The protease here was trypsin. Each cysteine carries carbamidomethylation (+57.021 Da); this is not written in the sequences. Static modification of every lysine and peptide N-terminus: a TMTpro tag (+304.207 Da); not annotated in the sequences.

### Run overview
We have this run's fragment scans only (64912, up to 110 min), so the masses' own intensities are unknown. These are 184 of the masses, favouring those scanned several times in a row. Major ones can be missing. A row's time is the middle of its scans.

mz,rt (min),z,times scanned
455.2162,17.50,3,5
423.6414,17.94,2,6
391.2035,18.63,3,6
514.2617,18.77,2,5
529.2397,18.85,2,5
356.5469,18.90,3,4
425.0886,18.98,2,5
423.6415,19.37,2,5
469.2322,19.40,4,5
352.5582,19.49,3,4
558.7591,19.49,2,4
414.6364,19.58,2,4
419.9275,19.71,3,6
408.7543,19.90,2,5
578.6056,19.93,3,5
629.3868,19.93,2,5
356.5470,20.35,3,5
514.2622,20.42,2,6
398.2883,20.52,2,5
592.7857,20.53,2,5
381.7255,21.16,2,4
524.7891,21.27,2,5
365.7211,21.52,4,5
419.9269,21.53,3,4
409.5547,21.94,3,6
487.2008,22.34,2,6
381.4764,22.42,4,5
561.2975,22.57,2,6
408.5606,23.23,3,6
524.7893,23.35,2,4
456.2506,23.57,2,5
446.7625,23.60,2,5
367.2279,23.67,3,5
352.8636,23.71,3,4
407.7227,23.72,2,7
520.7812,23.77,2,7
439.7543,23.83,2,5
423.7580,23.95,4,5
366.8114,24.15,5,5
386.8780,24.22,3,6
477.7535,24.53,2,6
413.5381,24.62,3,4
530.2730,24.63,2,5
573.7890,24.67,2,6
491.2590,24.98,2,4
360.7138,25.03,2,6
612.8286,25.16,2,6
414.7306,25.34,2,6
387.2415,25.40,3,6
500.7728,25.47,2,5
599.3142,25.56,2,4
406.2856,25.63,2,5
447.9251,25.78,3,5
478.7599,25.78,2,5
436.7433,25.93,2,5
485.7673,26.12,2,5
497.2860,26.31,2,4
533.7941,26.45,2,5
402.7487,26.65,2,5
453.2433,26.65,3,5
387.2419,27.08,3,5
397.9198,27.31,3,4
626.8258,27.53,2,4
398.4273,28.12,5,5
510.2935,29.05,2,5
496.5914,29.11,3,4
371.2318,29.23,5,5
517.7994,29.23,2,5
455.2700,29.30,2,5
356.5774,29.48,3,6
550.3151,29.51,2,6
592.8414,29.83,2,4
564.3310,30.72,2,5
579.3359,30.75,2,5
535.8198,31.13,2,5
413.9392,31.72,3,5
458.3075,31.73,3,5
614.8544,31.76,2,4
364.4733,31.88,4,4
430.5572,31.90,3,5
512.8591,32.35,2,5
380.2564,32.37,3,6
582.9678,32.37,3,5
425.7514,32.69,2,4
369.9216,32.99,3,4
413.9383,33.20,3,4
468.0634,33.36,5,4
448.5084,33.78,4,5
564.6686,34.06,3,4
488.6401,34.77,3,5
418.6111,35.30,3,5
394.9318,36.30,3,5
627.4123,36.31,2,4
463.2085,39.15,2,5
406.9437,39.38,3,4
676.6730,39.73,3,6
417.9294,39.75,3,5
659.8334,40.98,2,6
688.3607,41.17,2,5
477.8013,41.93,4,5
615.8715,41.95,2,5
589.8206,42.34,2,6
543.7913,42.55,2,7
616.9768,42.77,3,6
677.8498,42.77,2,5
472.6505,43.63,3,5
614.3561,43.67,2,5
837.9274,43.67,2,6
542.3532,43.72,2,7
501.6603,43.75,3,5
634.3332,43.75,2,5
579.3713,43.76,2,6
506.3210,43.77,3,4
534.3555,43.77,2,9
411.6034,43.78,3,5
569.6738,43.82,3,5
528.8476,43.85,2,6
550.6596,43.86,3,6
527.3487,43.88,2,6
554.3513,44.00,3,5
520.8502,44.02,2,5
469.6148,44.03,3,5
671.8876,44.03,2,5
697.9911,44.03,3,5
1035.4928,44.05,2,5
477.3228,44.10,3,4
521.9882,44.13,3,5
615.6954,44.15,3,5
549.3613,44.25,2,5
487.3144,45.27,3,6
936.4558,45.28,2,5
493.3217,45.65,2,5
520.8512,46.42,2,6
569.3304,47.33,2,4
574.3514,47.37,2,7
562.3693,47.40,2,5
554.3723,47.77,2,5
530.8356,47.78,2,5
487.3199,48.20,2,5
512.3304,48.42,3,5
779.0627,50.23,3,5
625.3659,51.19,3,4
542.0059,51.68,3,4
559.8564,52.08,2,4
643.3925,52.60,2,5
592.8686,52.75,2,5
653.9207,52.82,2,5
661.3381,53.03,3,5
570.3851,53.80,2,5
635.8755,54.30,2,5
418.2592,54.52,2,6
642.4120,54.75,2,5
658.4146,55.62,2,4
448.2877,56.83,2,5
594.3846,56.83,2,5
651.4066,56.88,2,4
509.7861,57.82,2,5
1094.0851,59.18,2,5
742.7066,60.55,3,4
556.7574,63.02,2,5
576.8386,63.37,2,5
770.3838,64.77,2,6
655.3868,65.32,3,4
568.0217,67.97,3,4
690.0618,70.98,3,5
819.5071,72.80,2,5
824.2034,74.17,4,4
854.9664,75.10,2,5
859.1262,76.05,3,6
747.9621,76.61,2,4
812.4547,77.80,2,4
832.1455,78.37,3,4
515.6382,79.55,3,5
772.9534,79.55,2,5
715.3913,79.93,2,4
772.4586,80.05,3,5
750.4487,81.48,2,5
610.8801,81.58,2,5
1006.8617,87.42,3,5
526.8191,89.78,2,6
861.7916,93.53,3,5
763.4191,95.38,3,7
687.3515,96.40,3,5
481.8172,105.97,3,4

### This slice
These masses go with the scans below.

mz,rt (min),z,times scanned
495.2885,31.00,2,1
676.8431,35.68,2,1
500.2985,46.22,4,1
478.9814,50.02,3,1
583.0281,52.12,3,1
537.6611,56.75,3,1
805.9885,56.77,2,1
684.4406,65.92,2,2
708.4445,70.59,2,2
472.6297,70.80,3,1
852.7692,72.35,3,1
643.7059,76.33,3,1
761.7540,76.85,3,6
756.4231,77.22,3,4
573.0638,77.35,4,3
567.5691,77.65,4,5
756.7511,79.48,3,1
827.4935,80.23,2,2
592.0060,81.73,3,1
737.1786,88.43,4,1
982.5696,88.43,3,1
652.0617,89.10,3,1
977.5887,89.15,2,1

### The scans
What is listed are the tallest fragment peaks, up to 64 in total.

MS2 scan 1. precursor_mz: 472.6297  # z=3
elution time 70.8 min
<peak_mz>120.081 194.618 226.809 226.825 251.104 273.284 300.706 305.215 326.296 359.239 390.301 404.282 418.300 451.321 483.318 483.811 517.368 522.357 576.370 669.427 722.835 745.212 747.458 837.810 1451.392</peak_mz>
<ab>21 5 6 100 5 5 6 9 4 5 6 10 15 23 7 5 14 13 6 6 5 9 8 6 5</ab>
Rank 1: VITEFAK
Match probability: 98%
Identified fragments: 451.321 y1 | 522.357 y2 | 669.427 y3 | 404.282 b1 | 517.368 b2 | 747.458 b4 | 120.081 F immonium | 305.215 tag ion

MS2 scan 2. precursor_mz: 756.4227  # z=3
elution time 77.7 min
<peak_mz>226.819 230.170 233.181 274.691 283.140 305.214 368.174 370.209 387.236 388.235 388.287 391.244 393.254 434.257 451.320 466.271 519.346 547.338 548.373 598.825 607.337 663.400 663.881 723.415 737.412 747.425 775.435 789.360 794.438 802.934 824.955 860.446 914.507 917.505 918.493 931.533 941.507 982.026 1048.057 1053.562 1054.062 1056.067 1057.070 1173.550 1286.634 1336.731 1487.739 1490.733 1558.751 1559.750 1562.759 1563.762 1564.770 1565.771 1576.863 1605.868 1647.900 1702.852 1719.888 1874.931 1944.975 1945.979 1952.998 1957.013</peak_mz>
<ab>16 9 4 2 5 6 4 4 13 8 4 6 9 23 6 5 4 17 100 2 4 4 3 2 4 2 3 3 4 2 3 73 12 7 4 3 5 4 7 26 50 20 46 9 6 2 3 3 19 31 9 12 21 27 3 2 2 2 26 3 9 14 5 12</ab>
Rank 1: EIPMRPGQLFMDPK
Match probability: 99%
Identified fragments: 451.320 y1 | 548.373 y2 | 274.691 y2++ | 663.400 y3 | 794.438 y4 | 941.507 y5 | 1336.731 y9 | 917.505 y13++ | 434.257 b1 | 547.338 b2 | 775.435 b4 | 931.533 b5 | 466.271 b5++ | 607.337 b8++ | 663.881 b9++ | 737.412 b10++ | 802.934 b11++ | 1719.888 b12 | 860.446 b12++ | 1605.868 y11-H2O | 914.507 b5-NH3 | 598.825 b8-NH3++ | 1702.852 b12-NH3 | 519.346 a2 | 283.140 internal-PGQ | 305.214 tag ion

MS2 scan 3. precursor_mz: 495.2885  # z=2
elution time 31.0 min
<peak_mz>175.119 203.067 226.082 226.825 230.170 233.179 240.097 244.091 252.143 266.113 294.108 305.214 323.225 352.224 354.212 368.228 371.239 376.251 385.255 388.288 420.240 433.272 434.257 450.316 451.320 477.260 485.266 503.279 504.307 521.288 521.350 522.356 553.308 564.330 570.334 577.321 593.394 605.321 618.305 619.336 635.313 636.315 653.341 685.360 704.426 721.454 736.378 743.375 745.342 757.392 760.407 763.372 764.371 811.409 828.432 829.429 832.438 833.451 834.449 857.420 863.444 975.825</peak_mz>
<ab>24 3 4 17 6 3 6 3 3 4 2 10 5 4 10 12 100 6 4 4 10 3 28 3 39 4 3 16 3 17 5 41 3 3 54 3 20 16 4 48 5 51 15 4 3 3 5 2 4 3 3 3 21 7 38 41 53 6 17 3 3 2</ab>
Rank 1: AGADPVR
Match probability: 80%
Identified fragments: 175.119 y1 | 371.239 y3 | 376.251 b1 | 433.272 b2 | 504.307 b3 | 619.336 b4 | 354.212 y3-NH3 | 244.091 internal-GAD | 305.214 tag ion
Probably mixed in: ESDQQAAK (3+, m/z 495.61): 451.320 y1 | 521.288 b2 | 522.356 y2 | 593.394 y3 | 636.315 b3 | 721.454 y4 | 764.371 b4

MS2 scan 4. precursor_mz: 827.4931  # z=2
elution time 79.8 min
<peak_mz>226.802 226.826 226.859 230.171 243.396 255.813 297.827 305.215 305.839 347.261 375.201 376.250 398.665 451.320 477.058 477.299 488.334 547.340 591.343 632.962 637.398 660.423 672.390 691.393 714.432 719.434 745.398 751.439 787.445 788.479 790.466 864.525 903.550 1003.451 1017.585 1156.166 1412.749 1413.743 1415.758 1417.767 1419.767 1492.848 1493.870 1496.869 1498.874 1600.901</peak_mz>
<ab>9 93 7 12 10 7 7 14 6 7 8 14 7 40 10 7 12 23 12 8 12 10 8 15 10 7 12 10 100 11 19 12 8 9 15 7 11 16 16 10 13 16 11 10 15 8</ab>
Rank 1: ATVN(deam)VLNWK
Match probability: 95%
Identified fragments: 451.320 y1 | 637.398 y2 | 751.439 y3 | 864.525 y4 | 376.250 b1 | 477.299 b2 | 691.393 b4 | 790.466 b5 | 903.550 b6 | 1017.585 b7 | 305.215 tag ion

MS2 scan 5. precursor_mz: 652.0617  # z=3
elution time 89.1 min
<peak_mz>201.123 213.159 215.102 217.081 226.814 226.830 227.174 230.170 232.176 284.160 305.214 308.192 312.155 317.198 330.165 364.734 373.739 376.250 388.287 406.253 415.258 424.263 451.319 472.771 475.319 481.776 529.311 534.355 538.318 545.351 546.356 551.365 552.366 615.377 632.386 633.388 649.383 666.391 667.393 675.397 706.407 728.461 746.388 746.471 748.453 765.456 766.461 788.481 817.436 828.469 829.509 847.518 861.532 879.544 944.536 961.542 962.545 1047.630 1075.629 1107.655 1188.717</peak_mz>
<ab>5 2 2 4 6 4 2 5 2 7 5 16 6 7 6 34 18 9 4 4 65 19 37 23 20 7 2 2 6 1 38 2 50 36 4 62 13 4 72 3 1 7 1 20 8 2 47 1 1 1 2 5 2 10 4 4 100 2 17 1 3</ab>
Rank 1: AVASLTDLLVDTK
Match probability: 99%
Identified fragments: 451.319 y1 | 552.366 y2 | 667.393 y3 | 766.461 y4 | 879.544 y5 | 1107.655 y7 | 376.250 b1 | 475.319 b2 | 546.356 b3 | 633.388 b4 | 746.471 b5 | 847.518 b6 | 962.545 b7 | 1075.629 b8 | 1188.717 b9 | 534.355 y2-H2O | 649.383 y3-H2O | 748.453 y4-H2O | 861.532 y5-H2O | 615.377 b4-H2O | 728.461 b5-H2O | 829.509 b6-H2O | 944.536 b7-H2O | 1047.630 a8 | 201.123 internal-SL | 213.159 internal-LV | 215.102 internal-VD | 217.081 internal-TD | 227.174 internal-LL | 312.155 internal-LTD-H2O | 330.165 internal-LTD | 305.214 tag ion

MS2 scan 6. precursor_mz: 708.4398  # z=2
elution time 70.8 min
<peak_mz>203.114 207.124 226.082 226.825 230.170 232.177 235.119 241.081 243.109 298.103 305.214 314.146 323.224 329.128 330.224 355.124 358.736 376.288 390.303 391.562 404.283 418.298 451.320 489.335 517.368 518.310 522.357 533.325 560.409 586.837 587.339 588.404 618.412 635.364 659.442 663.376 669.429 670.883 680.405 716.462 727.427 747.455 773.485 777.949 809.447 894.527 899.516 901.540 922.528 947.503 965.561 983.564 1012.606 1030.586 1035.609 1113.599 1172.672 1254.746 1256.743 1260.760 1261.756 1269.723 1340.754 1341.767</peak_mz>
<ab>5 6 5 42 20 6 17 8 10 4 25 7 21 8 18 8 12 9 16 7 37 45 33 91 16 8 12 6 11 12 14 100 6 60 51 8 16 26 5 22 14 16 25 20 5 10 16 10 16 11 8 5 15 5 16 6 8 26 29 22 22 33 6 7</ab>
The same neutral mass as scan 1, at another charge and at about the same time. Recurring here: that scan's b1, b2, b4, y1, y2 and y3.
Rank 1: VITEFAK
Match probability: 99%
Identified fragments: 451.320 y1 | 522.357 y2 | 669.429 y3 | 899.516 y5 | 1012.606 y6 | 404.283 b1 | 517.368 b2 | 618.412 b3 | 747.455 b4 | 894.527 b5 | 965.561 b6 | 376.288 a1 | 305.214 tag ion

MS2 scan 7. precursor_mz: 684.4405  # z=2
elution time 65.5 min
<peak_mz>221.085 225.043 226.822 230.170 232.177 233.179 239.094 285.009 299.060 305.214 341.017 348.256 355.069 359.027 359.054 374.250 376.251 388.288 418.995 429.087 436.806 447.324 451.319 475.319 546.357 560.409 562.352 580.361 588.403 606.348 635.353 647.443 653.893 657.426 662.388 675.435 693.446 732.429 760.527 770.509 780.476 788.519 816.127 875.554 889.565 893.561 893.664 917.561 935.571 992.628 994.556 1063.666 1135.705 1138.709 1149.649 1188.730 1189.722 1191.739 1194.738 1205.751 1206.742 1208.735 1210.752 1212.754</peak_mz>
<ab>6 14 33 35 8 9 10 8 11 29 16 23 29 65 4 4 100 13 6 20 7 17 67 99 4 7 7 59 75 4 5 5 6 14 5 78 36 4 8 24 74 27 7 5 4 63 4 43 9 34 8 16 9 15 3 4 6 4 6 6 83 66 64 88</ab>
Rank 1: AVLSIEK
Match probability: 95%
Identified fragments: 451.319 y1 | 580.361 y2 | 693.446 y3 | 780.476 y4 | 893.561 y5 | 992.628 y6 | 376.251 b1 | 475.319 b2 | 588.403 b3 | 675.435 b4 | 788.519 b5 | 917.561 b6 | 562.352 y2-H2O | 875.554 y5-H2O | 657.426 b4-H2O | 770.509 b5-H2O | 348.256 a1 | 447.324 a2 | 560.409 a3 | 647.443 a4 | 760.527 a5 | 889.565 a6 | 305.214 tag ion

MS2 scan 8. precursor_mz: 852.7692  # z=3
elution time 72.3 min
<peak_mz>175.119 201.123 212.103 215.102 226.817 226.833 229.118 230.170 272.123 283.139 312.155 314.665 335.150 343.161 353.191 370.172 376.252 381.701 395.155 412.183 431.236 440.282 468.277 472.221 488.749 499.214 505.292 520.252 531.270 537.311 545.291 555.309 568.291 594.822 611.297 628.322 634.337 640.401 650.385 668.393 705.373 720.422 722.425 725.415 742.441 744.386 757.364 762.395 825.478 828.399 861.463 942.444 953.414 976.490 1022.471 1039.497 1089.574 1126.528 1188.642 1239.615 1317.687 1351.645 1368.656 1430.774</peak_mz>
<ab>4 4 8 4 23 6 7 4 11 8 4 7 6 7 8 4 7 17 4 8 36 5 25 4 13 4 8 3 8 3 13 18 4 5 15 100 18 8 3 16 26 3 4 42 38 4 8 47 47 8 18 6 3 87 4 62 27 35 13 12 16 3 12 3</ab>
Rank 1: AEEAGVDLVEISPNAEPPVCR
Match probability: 99%
Identified fragments: 175.119 y1 | 335.150 y2 | 531.270 y4 | 628.322 y5 | 314.665 y5++ | 757.364 y6 | 828.399 y7 | 942.444 y8 | 1039.497 y9 | 520.252 y9++ | 1126.528 y10 | 1239.615 y11 | 1368.656 y12 | 376.252 b1 | 505.292 b2 | 634.337 b3 | 705.373 b4 | 762.395 b5 | 861.463 b6 | 976.490 b7 | 1089.574 b8 | 1188.642 b9 | 1317.687 b10 | 1430.774 b11 | 611.297 y5-NH3 | 1022.471 y9-NH3 | 744.386 b5-H2O | 201.123 internal-IS | 212.103 internal-PN | 215.102 internal-VD | 229.118 internal-DL | 272.123 internal-GVD | 283.139 internal-PNA | 343.161 internal-AGVD | 370.172 internal-SPNA | 412.183 internal-PNAE

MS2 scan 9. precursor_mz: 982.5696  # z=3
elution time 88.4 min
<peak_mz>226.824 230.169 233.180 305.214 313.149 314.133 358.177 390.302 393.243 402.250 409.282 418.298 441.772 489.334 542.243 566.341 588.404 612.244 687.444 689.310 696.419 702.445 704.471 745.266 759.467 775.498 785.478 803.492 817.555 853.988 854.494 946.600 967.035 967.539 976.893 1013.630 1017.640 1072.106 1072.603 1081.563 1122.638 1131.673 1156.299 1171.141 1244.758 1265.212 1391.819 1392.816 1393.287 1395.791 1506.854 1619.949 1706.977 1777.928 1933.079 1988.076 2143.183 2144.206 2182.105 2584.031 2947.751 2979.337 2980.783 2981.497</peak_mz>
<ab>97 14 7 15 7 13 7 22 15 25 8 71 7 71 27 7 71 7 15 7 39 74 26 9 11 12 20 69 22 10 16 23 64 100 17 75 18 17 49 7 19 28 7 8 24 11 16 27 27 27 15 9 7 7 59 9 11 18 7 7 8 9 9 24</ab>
Rank 1: LAVNTPIPESLDFLNAELPKR
Match probability: 99%
Identified fragments: 704.471 y3 | 817.555 y4 | 409.282 y4++ | 946.600 y5 | 1017.640 y6 | 1131.673 y7 | 566.341 y7++ | 1244.758 y8 | 1391.819 y9 | 696.419 y9++ | 1506.854 y10 | 1619.949 y11 | 1706.977 y12 | 853.988 y12++ | 1933.079 y14 | 967.035 y14++ | 2143.183 y16 | 1072.106 y16++ | 1122.638 y17++ | 418.298 b1 | 489.334 b2 | 588.404 b3 | 702.445 b4 | 803.492 b5 | 1013.630 b7 | 687.444 y3-NH3 | 1171.141 y18-NH3++ | 785.478 b5-H2O | 390.302 a1 | 775.498 a5 | 976.893 precursor-NH3+++ | 313.149 internal-NTP | 314.133 internal-PES | 542.243 internal-PESLD | 689.310 internal-PESLDF | 305.214 tag ion | 854.494 y12++ isotope | 967.539 y14++ isotope | 1392.816 y9 isotope

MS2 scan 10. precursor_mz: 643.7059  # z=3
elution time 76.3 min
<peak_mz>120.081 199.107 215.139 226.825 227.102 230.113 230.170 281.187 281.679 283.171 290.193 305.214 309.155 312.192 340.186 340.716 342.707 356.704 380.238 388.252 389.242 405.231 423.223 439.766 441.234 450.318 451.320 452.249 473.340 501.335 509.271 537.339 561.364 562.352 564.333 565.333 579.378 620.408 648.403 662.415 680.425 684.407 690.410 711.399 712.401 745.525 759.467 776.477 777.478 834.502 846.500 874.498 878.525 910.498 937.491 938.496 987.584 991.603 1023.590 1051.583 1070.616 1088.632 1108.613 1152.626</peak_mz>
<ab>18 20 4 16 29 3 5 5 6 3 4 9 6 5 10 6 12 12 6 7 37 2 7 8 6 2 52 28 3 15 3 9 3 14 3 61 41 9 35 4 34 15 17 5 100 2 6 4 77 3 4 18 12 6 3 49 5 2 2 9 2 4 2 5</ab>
Rank 1: M(ox)LFPEITPTQK
Match probability: 99%
Identified fragments: 451.320 y1 | 579.378 y2 | 290.193 y2++ | 680.425 y3 | 340.716 y3++ | 777.478 y4 | 389.242 y4++ | 878.525 y5 | 439.766 y5++ | 991.603 y6 | 452.249 b1 | 565.333 b2 | 712.401 b3 | 938.496 b5 | 1051.583 b6 | 1152.626 b7 | 561.364 y2-H2O | 562.352 y2-NH3 | 281.679 y2-NH3++ | 662.415 y3-H2O | 759.467 y4-H2O | 380.238 y4-H2O++ | 501.335 b2-CH4SO | 648.403 b3-CH4SO | 874.498 b5-CH4SO | 987.584 b6-CH4SO | 1088.632 b7-CH4SO | 537.339 a2 | 684.407 a3 | 910.498 a5 | 1023.590 a6 | 199.107 internal-TP | 215.139 internal-IT | 227.102 internal-PE | 230.113 internal-TQ | 312.192 internal-ITP | 340.186 internal-PEI | 441.234 internal-PEIT | 120.081 F immonium | 305.214 tag ion

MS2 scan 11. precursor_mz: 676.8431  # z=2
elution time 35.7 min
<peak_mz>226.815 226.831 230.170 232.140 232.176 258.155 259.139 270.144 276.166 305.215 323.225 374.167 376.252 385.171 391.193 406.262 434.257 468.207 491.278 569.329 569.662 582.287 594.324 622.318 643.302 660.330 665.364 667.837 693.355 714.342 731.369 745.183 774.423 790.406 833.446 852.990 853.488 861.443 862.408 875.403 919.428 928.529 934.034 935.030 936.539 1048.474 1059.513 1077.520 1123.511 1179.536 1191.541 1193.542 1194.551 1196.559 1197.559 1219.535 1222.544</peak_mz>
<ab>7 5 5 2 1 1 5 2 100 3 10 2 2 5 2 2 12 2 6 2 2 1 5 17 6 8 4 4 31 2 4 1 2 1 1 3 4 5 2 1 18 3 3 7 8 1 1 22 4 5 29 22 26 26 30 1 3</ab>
Rank 1: EGMAPATDTR
Match probability: 99%
Identified fragments: 276.166 y2 | 391.193 y3 | 660.330 y6 | 731.369 y7 | 862.408 y8 | 919.428 y9 | 434.257 b1 | 491.278 b2 | 622.318 b3 | 693.355 b4 | 790.406 b5 | 861.443 b6 | 1077.520 b8 | 258.155 y2-H2O | 259.139 y2-NH3 | 374.167 y3-NH3 | 643.302 y6-NH3 | 714.342 y7-NH3 | 1059.513 b8-H2O | 406.262 a1 | 594.324 a3 | 665.364 a4 | 833.446 a6 | 667.837 precursor-H2O++ | 270.144 internal-PAT | 385.171 internal-PATD | 305.215 tag ion

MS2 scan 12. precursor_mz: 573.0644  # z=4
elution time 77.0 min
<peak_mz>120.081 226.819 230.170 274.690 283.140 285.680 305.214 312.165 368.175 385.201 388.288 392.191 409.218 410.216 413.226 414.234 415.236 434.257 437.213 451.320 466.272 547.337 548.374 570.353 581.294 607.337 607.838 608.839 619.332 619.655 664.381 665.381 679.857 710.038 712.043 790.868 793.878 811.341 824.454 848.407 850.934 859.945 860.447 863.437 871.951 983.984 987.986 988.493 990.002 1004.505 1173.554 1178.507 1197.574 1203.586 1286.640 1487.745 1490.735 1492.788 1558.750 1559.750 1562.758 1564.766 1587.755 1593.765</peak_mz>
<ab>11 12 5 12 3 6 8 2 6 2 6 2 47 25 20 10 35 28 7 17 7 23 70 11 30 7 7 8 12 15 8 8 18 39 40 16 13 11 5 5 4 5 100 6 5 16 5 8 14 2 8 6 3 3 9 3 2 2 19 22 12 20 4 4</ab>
Rank 1: EIPMRPGQLFMDPK, carrying a sodium ion in place of a proton (+21.982 Da) at an undetermined site
Match probability: 40%
Identified fragments: 451.320 y1 | 548.374 y2 | 274.690 y2++ | 679.857 y9++ | 871.951 y12++ | 619.332 y13+++ | 434.257 b1 | 547.337 b2 | 466.272 b5++ | 607.337 b8++ | 863.437 y12-NH3++ | 283.140 internal-PGQ | 385.201 internal-PMR | 120.081 F immonium | 305.214 tag ion | 607.838 b8++ isotope

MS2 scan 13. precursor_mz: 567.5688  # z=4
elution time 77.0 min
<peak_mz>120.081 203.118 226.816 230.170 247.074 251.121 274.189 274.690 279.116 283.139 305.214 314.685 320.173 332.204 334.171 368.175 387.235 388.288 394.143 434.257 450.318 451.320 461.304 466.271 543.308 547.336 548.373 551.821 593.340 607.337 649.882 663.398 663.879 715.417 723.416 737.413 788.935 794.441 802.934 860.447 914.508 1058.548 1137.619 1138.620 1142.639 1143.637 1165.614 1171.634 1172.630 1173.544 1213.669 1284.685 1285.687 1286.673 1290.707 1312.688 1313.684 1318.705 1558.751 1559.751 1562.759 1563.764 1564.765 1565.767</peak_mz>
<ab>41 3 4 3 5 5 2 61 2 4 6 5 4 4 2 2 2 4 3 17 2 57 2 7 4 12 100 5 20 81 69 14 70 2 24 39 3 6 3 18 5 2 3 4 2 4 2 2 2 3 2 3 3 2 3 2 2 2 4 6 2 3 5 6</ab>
Same neutral mass as scan 2, at another charge. The peaks in common include that scan's b10++, b11++, b12++, y1, y2, y2++, y3 and y4.
Rank 1: EIPMRPGQLFMDPK
Match probability: 99%
Identified fragments: 451.320 y1 | 548.373 y2 | 274.690 y2++ | 663.398 y3 | 332.204 y3++ | 794.441 y4 | 434.257 b1 | 547.336 b2 | 466.271 b5++ | 543.308 b7++ | 1213.669 b8 | 607.337 b8++ | 663.879 b9++ | 737.413 b10++ | 802.934 b11++ | 860.447 b12++ | 1165.614 y7-NH3 | 1318.705 y9-H2O | 914.508 b5-NH3 | 247.074 internal-MD | 251.121 internal-FM-CO | 279.116 internal-FM | 283.139 internal-PGQ | 394.143 internal-FMD | 120.081 F immonium | 305.214 tag ion

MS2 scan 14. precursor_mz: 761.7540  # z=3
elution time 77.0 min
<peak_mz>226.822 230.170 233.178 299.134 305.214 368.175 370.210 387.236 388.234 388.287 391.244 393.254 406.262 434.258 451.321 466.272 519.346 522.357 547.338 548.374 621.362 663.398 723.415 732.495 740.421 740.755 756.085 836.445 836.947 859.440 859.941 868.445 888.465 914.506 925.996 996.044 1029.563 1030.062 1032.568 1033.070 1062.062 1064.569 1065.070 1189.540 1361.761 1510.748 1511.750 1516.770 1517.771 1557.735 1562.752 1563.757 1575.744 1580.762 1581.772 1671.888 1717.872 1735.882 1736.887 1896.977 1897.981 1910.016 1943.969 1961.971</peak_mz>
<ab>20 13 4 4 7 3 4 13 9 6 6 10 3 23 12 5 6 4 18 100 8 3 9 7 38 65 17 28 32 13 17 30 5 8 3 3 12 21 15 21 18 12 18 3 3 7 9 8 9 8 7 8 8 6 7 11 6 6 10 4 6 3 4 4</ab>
Against scan 2, the neutral mass is about 15.99 Da heavier. Recurring here: scan 2's b1, b2, b5++, y1, y2 and y3. Shifted by that mass, divided by the ion's charge: that scan's b12 to 1735.882, b12++ to 868.445.
Rank 1: EIPMRPGQLFM(ox)DPK
Match probability: 90%
Identified fragments: 451.321 y1 | 548.374 y2 | 663.398 y3 | 434.258 b1 | 547.338 b2 | 466.272 b5++ | 1735.882 b12 | 868.445 b12++ | 914.506 b5-NH3 | 1671.888 b12-CH4SO | 1717.872 b12-H2O | 859.440 b12-H2O++ | 859.941 b12-NH3++ | 406.262 a1 | 519.346 a2 | 740.421 precursor-CH4SO+++ | 756.085 precursor-NH3+++ | 305.214 tag ion | 740.755 precursor-CH4SO+++ isotope | 1736.887 b12 isotope

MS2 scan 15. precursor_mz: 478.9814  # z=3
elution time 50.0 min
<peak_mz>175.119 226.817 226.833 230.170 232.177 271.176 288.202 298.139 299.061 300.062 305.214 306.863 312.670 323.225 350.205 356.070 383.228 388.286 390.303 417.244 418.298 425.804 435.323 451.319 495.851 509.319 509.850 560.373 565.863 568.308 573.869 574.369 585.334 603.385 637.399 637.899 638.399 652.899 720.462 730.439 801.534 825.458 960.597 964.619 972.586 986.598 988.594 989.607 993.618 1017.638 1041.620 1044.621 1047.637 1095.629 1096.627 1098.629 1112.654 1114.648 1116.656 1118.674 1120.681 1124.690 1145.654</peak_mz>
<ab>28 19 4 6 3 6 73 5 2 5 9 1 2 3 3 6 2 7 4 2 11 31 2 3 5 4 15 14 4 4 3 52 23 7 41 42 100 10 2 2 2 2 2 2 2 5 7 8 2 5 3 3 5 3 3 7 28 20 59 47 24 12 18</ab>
Rank 1: LKPAEIR
Match probability: 95%
Identified fragments: 175.119 y1 | 288.202 y2 | 417.244 y3 | 585.334 y5 | 1017.638 y6 | 509.319 y6++ | 418.298 b1 | 425.804 b2++ | 509.850 b4++ | 574.369 b5++ | 271.176 y2-NH3 | 568.308 y5-NH3 | 390.303 a1 | 298.139 internal-PAE | 730.439 internal-KPAE | 305.214 tag ion

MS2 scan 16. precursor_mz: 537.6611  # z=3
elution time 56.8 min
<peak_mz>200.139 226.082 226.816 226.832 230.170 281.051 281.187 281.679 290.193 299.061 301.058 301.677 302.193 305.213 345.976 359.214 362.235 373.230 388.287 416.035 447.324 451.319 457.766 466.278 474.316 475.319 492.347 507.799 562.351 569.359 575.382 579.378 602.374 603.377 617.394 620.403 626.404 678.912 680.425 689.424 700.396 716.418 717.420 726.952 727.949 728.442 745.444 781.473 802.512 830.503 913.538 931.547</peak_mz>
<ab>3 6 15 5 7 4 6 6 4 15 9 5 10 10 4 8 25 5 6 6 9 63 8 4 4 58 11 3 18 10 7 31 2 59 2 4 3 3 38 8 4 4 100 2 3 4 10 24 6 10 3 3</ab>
Rank 1: GLQNLTTQK
Match probability: 99%
Identified fragments: 451.319 y1 | 579.378 y2 | 290.193 y2++ | 680.425 y3 | 781.473 y4 | 362.235 b1 | 475.319 b2 | 603.377 b3 | 717.420 b4 | 830.503 b5 | 931.547 b6 | 562.351 y2-NH3 | 281.679 y2-NH3++ | 700.396 b4-NH3 | 913.538 b6-H2O | 447.324 a2 | 575.382 a3 | 689.424 a4 | 802.512 a5 | 305.213 tag ion

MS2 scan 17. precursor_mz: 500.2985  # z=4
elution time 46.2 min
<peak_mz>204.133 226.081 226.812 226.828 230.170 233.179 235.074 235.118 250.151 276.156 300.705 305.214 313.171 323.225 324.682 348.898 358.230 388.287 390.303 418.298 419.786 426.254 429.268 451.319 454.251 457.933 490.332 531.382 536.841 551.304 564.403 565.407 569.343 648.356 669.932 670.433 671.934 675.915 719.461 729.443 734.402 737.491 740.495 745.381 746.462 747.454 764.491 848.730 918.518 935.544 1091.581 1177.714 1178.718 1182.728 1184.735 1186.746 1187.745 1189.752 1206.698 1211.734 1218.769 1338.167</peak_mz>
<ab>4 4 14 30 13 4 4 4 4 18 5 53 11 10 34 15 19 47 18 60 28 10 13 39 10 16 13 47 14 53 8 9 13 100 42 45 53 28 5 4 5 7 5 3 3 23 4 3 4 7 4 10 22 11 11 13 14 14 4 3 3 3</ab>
Rank 1: ILSENGKPPAAHR
Match probability: 99%
Identified fragments: 454.251 y4 | 551.304 y5 | 276.156 y5++ | 648.356 y6 | 324.682 y6++ | 569.343 y8++ | 734.402 y11++ | 418.298 b1 | 531.382 b2 | 747.454 b4 | 918.518 b6 | 675.915 b7++ | 729.443 b4-H2O | 390.303 a1 | 719.461 a4 | 305.214 tag ion

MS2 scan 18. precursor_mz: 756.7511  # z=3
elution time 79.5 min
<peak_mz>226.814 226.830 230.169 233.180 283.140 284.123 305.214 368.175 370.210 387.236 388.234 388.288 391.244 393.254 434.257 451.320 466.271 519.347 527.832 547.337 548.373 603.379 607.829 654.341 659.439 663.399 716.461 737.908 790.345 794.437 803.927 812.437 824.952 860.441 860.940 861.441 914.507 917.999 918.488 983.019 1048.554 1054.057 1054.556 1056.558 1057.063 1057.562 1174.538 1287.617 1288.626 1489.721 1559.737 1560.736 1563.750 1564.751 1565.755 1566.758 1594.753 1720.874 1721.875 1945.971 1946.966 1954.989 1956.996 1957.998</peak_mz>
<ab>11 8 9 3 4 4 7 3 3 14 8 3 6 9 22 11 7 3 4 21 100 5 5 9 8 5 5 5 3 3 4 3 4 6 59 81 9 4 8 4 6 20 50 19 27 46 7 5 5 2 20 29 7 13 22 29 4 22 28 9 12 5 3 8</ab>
Compared with scan 2, this peptide measures about 0.99 Da heavier. The peaks in common include scan 2's b1, b2, b5++, y1, y2, y3 and y4. Moved by the same mass, divided by the ion's charge: scan 2's b8++ to 607.829, b10++ to 737.908, b12 to 1720.874, b12++ to 860.940, y13++ to 917.999.
Rank 1: EIPMRPGQ(deam)LFMDPK
Match probability: 95%
Identified fragments: 451.320 y1 | 548.373 y2 | 663.399 y3 | 794.437 y4 | 917.999 y13++ | 434.257 b1 | 547.337 b2 | 466.271 b5++ | 607.829 b8++ | 737.908 b10++ | 1720.874 b12 | 860.940 b12++ | 803.927 y11-H2O++ | 914.507 b5-NH3 | 519.347 a2 | 284.123 internal-PGQ(deam) | 305.214 tag ion | 861.441 b12++ isotope | 1721.875 b12 isotope

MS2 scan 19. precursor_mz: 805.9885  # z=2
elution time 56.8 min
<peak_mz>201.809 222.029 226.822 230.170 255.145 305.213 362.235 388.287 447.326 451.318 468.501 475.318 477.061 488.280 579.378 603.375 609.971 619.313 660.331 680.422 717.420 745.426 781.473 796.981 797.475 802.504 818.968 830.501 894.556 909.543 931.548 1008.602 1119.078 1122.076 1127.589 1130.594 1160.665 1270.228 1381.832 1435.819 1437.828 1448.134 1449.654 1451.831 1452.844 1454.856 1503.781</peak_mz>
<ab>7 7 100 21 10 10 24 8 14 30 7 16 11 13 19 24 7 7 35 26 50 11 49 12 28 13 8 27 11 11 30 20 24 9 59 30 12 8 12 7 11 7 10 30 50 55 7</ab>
Same neutral mass as scan 16, at another charge and at about the same time. Shared peaks include scan 16's b3, b4, b5, b6, y1, y2, y3 and y4.
Rank 1: GLQNLTTQK
Match probability: 99%
Identified fragments: 451.318 y1 | 579.378 y2 | 680.422 y3 | 781.473 y4 | 894.556 y5 | 1008.602 y6 | 362.235 b1 | 475.318 b2 | 603.375 b3 | 717.420 b4 | 830.501 b5 | 931.548 b6 | 1160.665 b8 | 447.326 a2 | 802.504 a5 | 796.981 precursor-H2O++ | 797.475 precursor-NH3++ | 305.213 tag ion

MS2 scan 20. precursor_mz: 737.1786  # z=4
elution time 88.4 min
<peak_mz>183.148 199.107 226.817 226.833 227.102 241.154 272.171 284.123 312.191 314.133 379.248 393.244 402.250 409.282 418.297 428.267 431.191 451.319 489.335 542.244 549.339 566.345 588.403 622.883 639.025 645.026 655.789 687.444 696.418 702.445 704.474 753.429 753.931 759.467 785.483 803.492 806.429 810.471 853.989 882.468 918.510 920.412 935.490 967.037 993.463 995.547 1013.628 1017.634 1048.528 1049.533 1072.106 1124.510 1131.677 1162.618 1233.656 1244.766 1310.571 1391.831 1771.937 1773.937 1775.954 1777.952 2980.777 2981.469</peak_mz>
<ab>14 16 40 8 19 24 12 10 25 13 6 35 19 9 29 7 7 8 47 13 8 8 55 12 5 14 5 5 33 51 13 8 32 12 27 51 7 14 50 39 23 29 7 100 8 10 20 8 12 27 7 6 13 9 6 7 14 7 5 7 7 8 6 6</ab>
The same neutral mass as scan 9, at another charge and at about the same time. Recurring here: scan 9's y7, y7++, y8, y9, y9++, y12++, y14++ and y16++.
Rank 1: LAVNTPIPESLDFLNAELPKR
Match probability: 99%
Identified fragments: 704.474 y3 | 409.282 y4++ | 1017.634 y6 | 1131.677 y7 | 566.345 y7++ | 1244.766 y8 | 622.883 y8++ | 1391.831 y9 | 696.418 y9++ | 753.931 y10++ | 810.471 y11++ | 853.989 y12++ | 918.510 y13++ | 967.037 y14++ | 645.026 y14+++ | 1072.106 y16++ | 418.297 b1 | 489.335 b2 | 588.403 b3 | 702.445 b4 | 803.492 b5 | 1013.628 b7 | 687.444 y3-NH3 | 785.483 b5-H2O | 199.107 internal-TP | 227.102 internal-PE | 312.191 internal-TPI | 314.133 internal-PES | 542.244 internal-PESLD
Probably mixed in: IMFGEILPGEFVGEMGHFNHEPR (4+, m/z 737.62): 272.171 y2 | 549.339 b2 | 753.429 b4 | 882.468 b5 | 993.463 y8 | 995.547 b6 | 1310.571 y11

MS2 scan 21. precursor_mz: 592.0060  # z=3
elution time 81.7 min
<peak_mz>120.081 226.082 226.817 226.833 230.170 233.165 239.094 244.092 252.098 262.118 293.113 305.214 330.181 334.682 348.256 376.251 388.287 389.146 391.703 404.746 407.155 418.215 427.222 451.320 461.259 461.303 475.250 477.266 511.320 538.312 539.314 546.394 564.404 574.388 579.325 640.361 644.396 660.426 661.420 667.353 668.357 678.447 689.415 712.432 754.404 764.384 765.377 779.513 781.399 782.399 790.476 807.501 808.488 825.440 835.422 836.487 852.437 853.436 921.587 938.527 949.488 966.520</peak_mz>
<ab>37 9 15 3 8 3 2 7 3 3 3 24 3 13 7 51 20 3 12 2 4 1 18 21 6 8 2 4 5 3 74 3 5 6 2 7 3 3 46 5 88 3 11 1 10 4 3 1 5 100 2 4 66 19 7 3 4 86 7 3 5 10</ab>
Rank 1: AYENALFN(-nh3)LK
Match probability: 75%
Identified fragments: 451.320 y1 | 564.404 y2 | 661.420 y3 | 808.488 y4 | 404.746 y4++ | 376.251 b1 | 539.314 b2 | 668.357 b3 | 782.399 b4 | 853.436 b5 | 966.520 b6 | 546.394 y2-H2O | 644.396 y3-NH3 | 790.476 y4-H2O | 764.384 b4-H2O | 765.377 b4-NH3 | 835.422 b5-H2O | 949.488 b6-NH3 | 348.256 a1 | 511.320 a2 | 640.361 a3 | 754.404 a4 | 825.440 a5 | 938.527 a6 | 226.082 internal-EN-H2O | 244.092 internal-EN | 293.113 internal-YE | 389.146 internal-YEN-H2O | 407.155 internal-YEN | 120.081 F immonium | 305.214 tag ion

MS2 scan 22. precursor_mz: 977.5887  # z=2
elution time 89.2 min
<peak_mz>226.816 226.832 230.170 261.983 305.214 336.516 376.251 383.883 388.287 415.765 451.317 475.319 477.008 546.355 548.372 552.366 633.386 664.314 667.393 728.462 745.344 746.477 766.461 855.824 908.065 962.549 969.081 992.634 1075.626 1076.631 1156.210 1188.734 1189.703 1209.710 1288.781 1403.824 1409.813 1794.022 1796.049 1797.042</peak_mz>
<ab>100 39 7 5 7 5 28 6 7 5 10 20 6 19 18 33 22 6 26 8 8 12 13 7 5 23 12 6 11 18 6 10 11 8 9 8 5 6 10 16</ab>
Same neutral mass as scan 5, at another charge and at about the same time. The peaks in common include scan 5's b4, b5, b7, b8, y1, y2, y3 and y4.
Rank 1: AVASLTDLLVDTK
Match probability: 99%
Identified fragments: 451.317 y1 | 552.366 y2 | 667.393 y3 | 766.461 y4 | 992.634 y6 | 376.251 b1 | 475.319 b2 | 546.355 b3 | 633.386 b4 | 746.477 b5 | 962.549 b7 | 1075.626 b8 | 728.462 b5-H2O | 969.081 precursor-NH3++ | 305.214 tag ion

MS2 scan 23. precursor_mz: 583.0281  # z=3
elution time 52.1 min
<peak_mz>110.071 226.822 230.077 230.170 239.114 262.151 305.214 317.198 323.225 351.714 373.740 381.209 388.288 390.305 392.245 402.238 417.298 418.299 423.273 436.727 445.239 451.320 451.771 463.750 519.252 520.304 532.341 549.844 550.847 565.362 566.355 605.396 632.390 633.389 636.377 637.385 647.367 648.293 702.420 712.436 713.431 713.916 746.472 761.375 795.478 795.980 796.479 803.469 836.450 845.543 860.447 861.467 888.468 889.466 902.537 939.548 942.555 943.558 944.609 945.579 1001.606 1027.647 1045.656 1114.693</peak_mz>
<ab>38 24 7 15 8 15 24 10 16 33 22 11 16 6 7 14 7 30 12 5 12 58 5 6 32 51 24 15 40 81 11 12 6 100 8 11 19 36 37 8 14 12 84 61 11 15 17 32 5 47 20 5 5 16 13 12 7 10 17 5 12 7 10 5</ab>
Rank 1: SQIIVVTHNK
Match probability: 99%
Identified fragments: 451.320 y1 | 565.362 y2 | 702.420 y3 | 351.714 y3++ | 803.469 y4 | 402.238 y4++ | 902.537 y5 | 451.771 y5++ | 1001.606 y6 | 1114.693 y7 | 392.245 b1 | 520.304 b2 | 633.389 b3 | 746.472 b4 | 845.543 b5 | 944.609 b6 | 1045.656 b7 | 1027.647 b7-H2O | 605.396 a3 | 239.114 internal-TH | 110.071 H immonium | 305.214 tag ion
Probably mixed in: INDNQVIEGAESR (3+, m/z 583.64): 262.151 y2 | 519.252 y5 | 532.341 b2 | 647.367 b3 | 648.293 y6 | 761.375 y7 | 860.447 y8 | 889.466 b5

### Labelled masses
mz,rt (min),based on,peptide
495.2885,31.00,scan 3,AGADPVR (uncertain)
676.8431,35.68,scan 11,EGMAPATDTR
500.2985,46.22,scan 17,ILSENGKPPAAHR
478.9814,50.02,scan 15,LKPAEIR
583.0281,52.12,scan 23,SQIIVVTHNK
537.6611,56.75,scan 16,GLQNLTTQK
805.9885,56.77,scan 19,GLQNLTTQK
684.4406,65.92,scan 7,AVLSIEK
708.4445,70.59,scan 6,VITEFAK
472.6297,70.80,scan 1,VITEFAK
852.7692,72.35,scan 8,AEEAGVDLVEISPNAEPPVCR
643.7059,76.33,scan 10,M(ox)LFPEITPTQK
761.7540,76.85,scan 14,EIPMRPGQLFM(ox)DPK
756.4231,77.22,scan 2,EIPMRPGQLFMDPK
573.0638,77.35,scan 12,"EIPMRPGQLFMDPK plus a sodium ion in place of a proton (+21.982 Da), site not determined (only a guess)"
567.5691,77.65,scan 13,EIPMRPGQLFMDPK
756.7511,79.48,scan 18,EIPMRPGQ(deam)LFMDPK
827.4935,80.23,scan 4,ATVN(deam)VLNWK
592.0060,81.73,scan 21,AYENALFN(-nh3)LK (uncertain)
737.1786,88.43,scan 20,LAVNTPIPESLDFLNAELPKR
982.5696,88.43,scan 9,LAVNTPIPESLDFLNAELPKR
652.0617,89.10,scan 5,AVASLTDLLVDTK
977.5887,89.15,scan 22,AVASLTDLLVDTK